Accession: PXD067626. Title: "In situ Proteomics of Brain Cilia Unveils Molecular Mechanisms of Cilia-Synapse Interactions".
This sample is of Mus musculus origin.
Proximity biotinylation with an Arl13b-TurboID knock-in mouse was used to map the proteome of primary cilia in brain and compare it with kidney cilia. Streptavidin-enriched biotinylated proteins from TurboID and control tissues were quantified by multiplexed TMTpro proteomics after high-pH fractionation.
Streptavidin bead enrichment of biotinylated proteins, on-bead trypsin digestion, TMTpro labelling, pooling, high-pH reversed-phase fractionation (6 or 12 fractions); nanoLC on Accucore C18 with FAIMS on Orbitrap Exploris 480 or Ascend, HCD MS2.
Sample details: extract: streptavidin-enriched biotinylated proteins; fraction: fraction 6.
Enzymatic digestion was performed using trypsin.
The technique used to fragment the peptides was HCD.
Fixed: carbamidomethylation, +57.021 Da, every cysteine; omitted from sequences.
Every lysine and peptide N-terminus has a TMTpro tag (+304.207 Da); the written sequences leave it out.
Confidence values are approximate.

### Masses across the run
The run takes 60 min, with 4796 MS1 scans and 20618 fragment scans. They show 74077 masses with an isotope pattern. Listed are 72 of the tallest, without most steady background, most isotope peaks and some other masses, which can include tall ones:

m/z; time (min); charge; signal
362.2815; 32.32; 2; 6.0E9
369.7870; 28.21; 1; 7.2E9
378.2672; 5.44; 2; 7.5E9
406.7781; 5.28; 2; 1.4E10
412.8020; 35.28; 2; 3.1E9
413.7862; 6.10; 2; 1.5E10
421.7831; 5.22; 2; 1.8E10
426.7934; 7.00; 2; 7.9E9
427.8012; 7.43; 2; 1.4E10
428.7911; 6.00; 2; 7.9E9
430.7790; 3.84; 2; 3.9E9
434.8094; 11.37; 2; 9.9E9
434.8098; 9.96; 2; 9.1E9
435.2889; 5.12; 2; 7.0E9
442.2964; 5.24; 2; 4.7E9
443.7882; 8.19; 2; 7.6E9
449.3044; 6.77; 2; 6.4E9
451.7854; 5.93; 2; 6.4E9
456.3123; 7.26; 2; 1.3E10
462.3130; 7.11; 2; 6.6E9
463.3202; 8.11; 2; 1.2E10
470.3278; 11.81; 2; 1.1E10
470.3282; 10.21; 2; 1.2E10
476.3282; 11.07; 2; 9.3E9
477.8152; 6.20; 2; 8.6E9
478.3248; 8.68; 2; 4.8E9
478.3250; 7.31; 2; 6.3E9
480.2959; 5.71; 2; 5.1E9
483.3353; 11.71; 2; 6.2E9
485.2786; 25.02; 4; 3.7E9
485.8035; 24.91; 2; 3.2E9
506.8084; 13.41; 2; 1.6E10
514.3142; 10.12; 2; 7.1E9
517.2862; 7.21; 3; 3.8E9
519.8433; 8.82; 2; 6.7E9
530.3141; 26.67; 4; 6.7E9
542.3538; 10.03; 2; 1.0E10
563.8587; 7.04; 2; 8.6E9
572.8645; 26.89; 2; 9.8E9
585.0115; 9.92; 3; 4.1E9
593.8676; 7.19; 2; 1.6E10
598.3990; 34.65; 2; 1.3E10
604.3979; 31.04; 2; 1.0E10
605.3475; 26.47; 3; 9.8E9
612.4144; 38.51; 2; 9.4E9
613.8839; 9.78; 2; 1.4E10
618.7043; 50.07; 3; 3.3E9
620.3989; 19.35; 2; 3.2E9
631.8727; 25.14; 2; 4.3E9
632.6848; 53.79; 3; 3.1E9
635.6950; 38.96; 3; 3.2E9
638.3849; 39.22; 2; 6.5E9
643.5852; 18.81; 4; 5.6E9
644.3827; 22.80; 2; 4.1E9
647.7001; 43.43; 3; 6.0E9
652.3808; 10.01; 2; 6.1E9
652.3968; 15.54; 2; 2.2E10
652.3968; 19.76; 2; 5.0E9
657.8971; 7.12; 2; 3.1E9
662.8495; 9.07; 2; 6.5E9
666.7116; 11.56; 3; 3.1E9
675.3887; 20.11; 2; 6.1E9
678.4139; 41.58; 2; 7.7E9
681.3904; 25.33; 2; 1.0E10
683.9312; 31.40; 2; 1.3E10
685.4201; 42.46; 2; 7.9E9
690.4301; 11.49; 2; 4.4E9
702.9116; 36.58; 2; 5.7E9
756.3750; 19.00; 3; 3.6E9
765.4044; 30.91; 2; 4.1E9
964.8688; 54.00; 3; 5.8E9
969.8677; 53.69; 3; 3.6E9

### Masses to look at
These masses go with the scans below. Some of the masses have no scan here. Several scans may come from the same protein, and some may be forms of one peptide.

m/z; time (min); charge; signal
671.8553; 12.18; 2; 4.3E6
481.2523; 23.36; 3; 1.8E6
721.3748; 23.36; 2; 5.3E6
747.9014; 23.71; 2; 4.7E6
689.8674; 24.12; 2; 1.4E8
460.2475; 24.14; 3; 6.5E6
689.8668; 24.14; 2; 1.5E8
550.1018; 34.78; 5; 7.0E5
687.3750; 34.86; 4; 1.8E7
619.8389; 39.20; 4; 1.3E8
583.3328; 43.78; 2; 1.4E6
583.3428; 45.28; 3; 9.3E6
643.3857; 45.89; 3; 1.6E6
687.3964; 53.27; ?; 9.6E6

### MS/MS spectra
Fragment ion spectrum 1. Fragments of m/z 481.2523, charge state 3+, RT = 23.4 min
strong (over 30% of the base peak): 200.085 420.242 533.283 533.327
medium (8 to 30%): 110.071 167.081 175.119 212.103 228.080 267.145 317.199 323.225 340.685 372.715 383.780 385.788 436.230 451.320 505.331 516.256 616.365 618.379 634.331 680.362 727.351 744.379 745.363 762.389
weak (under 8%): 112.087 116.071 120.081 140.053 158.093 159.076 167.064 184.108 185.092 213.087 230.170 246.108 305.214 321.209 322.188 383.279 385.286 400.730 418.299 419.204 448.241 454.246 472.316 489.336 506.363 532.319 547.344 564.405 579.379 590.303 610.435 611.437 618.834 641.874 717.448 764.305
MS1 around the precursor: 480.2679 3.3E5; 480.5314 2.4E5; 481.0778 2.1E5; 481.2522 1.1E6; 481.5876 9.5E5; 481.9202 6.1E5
Fragment ions:
R-NH3 immonium 112.09
F immonium 120.08
y(1)-NH3 158.09
y(1) 175.12
int PN-CO 184.11
int PN 212.10
y(4)²⁺ 267.15
intact tag 305.21
y(2) 322.19
y(3)-NH3 419.20
b(1) 420.24
y(3) 436.23
a(2) 505.33
y(4)-NH3 516.26
y(4) 533.28
b(2) 533.33
b(3)-CH4SO 616.37
y(5) 634.33
b(3) 680.36
y(6)-H2O 744.38
y(6)-NH3 745.36
y(6) 762.39
Proposed sequence: DLM(ox)QTPNFR
Est. probability: 0.99
Other possibilities: none
From: Glycerol-3-phosphate dehydrogenase [NAD(+)], cytoplasmic (Gpd1, P13707)

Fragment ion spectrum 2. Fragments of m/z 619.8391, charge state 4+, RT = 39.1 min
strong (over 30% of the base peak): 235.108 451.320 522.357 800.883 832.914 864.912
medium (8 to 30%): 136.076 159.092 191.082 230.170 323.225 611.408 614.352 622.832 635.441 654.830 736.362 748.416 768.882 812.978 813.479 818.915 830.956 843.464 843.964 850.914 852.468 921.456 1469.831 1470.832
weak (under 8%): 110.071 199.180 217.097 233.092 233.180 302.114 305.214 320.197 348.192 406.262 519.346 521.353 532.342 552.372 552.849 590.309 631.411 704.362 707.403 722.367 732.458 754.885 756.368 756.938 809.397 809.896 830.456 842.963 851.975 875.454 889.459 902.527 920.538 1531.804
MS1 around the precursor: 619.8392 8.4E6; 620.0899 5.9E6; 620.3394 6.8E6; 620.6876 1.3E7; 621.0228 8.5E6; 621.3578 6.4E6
Fragment ions:
Y immonium 136.08
intact tag 305.21
b(1) 406.26
y(1) 451.32
b(2) 519.35
y(2) 522.36
b(7)²⁺ 590.31
y(3) 635.44
b(8)²⁺ 654.83
b(9)²⁺ 736.36
b(4) 748.42
b(10)²⁺ 800.88
b(11)²⁺ 864.91
b(12)²⁺ 921.46
Proposed sequence: TLNDM(ox)RQEYEQLIAK
Est. probability: 0.99
Other possibilities: none
From: Keratin, type I cytoskeletal 9 (KRT9, P35527, Homo sapiens) (or a close relative), a common contaminant

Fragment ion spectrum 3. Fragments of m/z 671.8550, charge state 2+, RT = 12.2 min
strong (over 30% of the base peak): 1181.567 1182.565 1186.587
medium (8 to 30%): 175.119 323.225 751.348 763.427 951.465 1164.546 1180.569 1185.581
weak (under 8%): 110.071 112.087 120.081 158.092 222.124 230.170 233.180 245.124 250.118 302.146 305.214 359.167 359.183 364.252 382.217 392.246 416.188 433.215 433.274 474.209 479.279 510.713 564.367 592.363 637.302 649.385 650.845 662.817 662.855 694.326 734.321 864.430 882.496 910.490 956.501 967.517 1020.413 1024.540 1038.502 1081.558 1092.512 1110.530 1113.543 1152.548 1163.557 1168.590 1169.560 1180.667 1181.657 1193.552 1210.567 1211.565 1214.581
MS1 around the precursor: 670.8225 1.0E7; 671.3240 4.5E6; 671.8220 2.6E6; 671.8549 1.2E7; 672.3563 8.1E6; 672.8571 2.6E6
Fragment ions:
R-NH3 immonium 112.09
F immonium 120.08
y(1)-NH3 158.09
y(1) 175.12
y(2)-NH3 245.12
y(3)-NH3 302.15
intact tag 305.21
y(4)-NH3 359.17
a(1) 364.25
b(1) 392.25
y(5)-NH3 416.19
y(5) 433.22
b(2) 479.28
a(3) 564.37
b(3) 592.36
y(7) 637.30
b(4) 649.39
prec-H2O²⁺ 662.86
y(8) 694.33
y(9)-NH3 734.32
y(9) 751.35
b(6) 763.43
y(10) 864.43
a(7) 882.50
b(7) 910.49
y(11) 951.47
b(8) 967.52
b(9) 1024.54
b(10) 1081.56
b(11) 1168.59
Proposed sequence: SSLGGGFGGGSR
Est. probability: 0.99
Other possibilities: none
From: Keratin, type I cytoskeletal 9 (KRT9, P35527, Homo sapiens) (or a close relative), a common contaminant

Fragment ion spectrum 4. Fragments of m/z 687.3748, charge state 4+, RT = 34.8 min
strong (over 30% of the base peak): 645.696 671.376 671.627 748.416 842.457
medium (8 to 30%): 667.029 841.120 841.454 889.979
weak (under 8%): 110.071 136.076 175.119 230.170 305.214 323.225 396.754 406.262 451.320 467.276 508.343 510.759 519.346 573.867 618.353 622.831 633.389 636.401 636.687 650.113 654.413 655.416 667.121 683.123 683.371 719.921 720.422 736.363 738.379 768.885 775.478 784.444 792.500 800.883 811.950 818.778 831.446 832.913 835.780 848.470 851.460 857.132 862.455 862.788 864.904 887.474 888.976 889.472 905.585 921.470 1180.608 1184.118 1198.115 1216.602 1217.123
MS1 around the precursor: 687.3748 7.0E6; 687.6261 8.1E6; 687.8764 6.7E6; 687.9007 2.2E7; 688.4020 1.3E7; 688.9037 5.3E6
Compared with scan 2, this peptide measures about 270.14 Da heavier. Shared peaks include that scan's b(1), b(2), b(4), b(9)²⁺, b(10)²⁺ and b(11)²⁺. Shifted by that mass: that scan's y(2) to 792.50 (y(4) here), y(3) to 905.59 (y(5) here).
Fragment ions:
Y immonium 136.08
y(1) 175.12
intact tag 305.21
y(4)²⁺ 396.75
b(1) 406.26
b(2) 519.35
y(7)²⁺ 573.87
b(3) 633.39
y(13)³⁺ 667.03
prec-CH4SO⁴⁺ 671.38
prec-CH4SO⁴⁺ 13C 671.63
prec-NH3⁴⁺ 683.12
prec-NH3⁴⁺ 13C 683.37
y(9)²⁺ 719.92
a(4) 720.42
b(9)²⁺ 736.36
b(4) 748.42
y(4)-NH3 775.48
y(10)²⁺ 784.44
y(4) 792.50
b(10)²⁺ 800.88
y(11)²⁺ 848.47
b(11)²⁺ 864.90
y(5) 905.59
Proposed sequence: TLNDM(ox)RQEYEQLIAKNR
Est. probability: 0.99
Other possibilities: none
From: Keratin, type I cytoskeletal 9 (KRT9, P35527, Homo sapiens) (or a close relative), a common contaminant

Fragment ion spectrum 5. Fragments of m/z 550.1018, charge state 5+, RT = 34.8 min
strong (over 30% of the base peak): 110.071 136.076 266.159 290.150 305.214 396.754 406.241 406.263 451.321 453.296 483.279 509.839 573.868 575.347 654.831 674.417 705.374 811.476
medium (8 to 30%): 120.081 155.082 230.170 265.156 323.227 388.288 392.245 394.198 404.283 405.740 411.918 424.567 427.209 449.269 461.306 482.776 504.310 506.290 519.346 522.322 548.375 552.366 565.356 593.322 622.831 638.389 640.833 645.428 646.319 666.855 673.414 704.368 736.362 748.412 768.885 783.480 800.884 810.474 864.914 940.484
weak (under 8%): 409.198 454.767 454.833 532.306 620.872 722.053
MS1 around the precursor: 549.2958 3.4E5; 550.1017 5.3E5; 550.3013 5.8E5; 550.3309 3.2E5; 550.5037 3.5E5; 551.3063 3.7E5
The same neutral mass as scan 4, in a different charge state and at about the same time. Recurring here: that scan's b(1), b(2), b(4), b(9)²⁺, b(10)²⁺, b(11)²⁺, y(4)²⁺ and y(7)²⁺.
Fragment ions:
Y immonium 136.08
intact tag 305.21
y(4)²⁺ 396.75
b(1) 406.26
y(5)²⁺ 453.30
y(6)²⁺ 509.84
b(2) 519.35
y(7)-NH3²⁺ 565.36
y(7)²⁺ 573.87
y(8)²⁺ 638.39
b(8)-NH3²⁺ 646.32
b(8)²⁺ 654.83
y(14)³⁺ 705.37
b(9)²⁺ 736.36
b(4) 748.41
b(10)²⁺ 800.88
b(11)²⁺ 864.91
Proposed sequence: TLNDM(ox)RQEYEQLIAKNR
Est. probability: 0.99
Other possibilities: none
From: Keratin, type I cytoskeletal 9 (KRT9, P35527, Homo sapiens) (or a close relative), a common contaminant

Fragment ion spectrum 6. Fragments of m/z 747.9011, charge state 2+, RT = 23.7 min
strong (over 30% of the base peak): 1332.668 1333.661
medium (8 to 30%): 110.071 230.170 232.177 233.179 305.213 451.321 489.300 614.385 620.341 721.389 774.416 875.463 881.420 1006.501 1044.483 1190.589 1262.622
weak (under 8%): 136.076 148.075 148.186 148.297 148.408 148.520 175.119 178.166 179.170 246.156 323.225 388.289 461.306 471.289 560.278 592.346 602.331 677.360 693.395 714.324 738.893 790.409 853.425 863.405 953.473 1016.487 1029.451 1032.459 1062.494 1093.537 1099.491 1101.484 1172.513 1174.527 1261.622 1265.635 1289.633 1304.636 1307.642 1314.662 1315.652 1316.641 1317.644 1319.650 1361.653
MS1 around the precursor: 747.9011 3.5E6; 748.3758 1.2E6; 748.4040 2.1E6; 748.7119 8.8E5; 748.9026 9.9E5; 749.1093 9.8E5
Fragment ions:
Y immonium 136.08
intact tag 305.21
y(1) 451.32
a(2) 461.31
b(2)-H2O 471.29
b(2) 489.30
a(3) 592.35
b(3)-H2O 602.33
y(2) 614.39
b(3) 620.34
a(4) 693.40
b(4) 721.39
prec-H2O²⁺ 738.89
y(3) 774.42
a(5) 853.43
b(5)-H2O 863.41
y(4) 875.46
b(5) 881.42
y(5) 1006.50
a(6) 1016.49
b(6) 1044.48
y(6) 1093.54
Proposed sequence: PSMTCYK
Est. probability: 0.99
Other possibilities: none
From: Methylmalonate-semialdehyde/malonate-semialdehyde dehydrogenase [acylating], mitochondrial (Aldh6a1, Q9EQ20)

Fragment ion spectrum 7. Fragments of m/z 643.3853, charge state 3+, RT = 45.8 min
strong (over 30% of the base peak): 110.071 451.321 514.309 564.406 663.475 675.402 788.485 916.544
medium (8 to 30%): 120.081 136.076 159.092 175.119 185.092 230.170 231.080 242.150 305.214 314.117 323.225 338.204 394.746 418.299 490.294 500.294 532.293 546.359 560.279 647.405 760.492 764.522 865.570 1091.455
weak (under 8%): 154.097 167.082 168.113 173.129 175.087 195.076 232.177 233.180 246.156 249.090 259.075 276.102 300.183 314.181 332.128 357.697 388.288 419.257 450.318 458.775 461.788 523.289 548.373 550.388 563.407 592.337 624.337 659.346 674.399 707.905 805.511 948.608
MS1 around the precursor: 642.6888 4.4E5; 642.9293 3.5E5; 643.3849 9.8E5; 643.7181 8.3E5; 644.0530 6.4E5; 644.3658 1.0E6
Fragment ions:
int M(ox)T-H2O 231.08
int LQ 242.15
int M(ox)T 249.09
int QM(ox) 276.10
intact tag 305.21
b(1) 418.30
y(1) 451.32
b(2) 546.36
y(2) 564.41
a(3) 647.41
y(3) 663.48
b(3) 675.40
a(4) 760.49
y(4) 764.52
b(4) 788.49
y(5) 865.57
b(5) 916.54
y(6)-CH4SO 948.61
Proposed sequence: IQELQM(ox)TTVLK
Est. probability: 0.99
Other possibilities: none
From: Threonine synthase-like 2 (Thnsl2, Q80W22)

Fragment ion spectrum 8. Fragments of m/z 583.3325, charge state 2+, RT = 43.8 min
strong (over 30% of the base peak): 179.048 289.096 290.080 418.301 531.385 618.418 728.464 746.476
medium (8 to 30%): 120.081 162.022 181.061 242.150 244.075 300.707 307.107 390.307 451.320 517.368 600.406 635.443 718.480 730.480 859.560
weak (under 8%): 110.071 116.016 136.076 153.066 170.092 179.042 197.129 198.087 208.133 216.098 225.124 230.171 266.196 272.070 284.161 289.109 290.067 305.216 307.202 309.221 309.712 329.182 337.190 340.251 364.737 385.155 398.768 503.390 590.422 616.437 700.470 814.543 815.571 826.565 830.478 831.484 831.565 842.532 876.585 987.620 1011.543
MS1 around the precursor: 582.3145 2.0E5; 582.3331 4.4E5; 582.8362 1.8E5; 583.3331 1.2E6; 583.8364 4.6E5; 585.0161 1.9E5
Fragment ions: no ion series assigned
Proposed sequence: no peptide assigned

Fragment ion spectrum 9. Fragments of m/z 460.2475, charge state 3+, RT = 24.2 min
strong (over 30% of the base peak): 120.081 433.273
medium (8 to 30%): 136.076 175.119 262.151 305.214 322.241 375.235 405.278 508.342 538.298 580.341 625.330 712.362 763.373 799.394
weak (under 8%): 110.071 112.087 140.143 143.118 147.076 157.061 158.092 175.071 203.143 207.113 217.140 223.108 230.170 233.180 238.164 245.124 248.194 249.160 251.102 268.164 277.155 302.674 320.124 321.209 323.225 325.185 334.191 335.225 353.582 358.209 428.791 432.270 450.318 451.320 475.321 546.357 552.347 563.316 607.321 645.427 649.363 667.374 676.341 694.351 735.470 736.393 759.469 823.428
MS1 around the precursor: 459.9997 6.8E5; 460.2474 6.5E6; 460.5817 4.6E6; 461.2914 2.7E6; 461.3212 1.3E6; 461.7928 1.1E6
Fragment ions:
R-NH3 immonium 112.09
F immonium 120.08
Y immonium 136.08
int SS-CO 147.08
int SS-H2O 157.06
y(1)-NH3 158.09
int SS 175.07
y(1) 175.12
int SY-CO 223.11
y(2)-NH3 245.12
int YL-CO 249.16
int SY 251.10
y(2) 262.15
int YL 277.16
intact tag 305.21
y(3)-NH3 358.21
y(3) 375.24
a(1) 405.28
b(1) 433.27
y(4) 538.30
a(2) 552.35
b(2)-NH3 563.32
b(2) 580.34
y(5)-H2O 607.32
y(5) 625.33
b(3)-H2O 649.36
b(3) 667.37
y(6)-H2O 694.35
y(6) 712.36
b(4)-H2O 736.39
y(7) 799.39
b(5)-H2O 823.43
Proposed sequence: QFSSSYLSR
Est. probability: 0.99
Other possibilities: none
From: Keratin, type I cytoskeletal 9 (KRT9, P35527, Homo sapiens) (or a close relative), a common contaminant

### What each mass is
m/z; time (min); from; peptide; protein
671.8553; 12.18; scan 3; SSLGGGFGGGSR; KRT9 of Homo sapiens (or a close relative), a contaminant
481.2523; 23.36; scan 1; DLM(ox)QTPNFR; Gpd1
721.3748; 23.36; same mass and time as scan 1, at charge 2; DLM(ox)QTPNFR; Gpd1
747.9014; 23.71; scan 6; PSMTCYK; Aldh6a1
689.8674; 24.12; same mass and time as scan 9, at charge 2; QFSSSYLSR; KRT9 of Homo sapiens (or a close relative), a contaminant
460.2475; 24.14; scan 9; QFSSSYLSR; KRT9 of Homo sapiens (or a close relative), a contaminant
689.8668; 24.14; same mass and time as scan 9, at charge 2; QFSSSYLSR; KRT9 of Homo sapiens (or a close relative), a contaminant
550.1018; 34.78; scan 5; TLNDM(ox)RQEYEQLIAKNR; KRT9 of Homo sapiens (or a close relative), a contaminant
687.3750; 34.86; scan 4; TLNDM(ox)RQEYEQLIAKNR; KRT9 of Homo sapiens (or a close relative), a contaminant
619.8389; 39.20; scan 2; TLNDM(ox)RQEYEQLIAK; KRT9 of Homo sapiens (or a close relative), a contaminant
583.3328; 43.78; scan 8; unlabelled; -
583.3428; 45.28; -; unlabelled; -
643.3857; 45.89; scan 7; IQELQM(ox)TTVLK; Thnsl2
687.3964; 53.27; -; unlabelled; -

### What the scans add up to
- Scans 2, 3, 4, 5 and 9: 4 peptides of Keratin, type I cytoskeletal 9 (KRT9, P35527, Homo sapiens), a common contaminant. These scans cover residues 5-13, 84-95 and 322-338 of its 623 residues.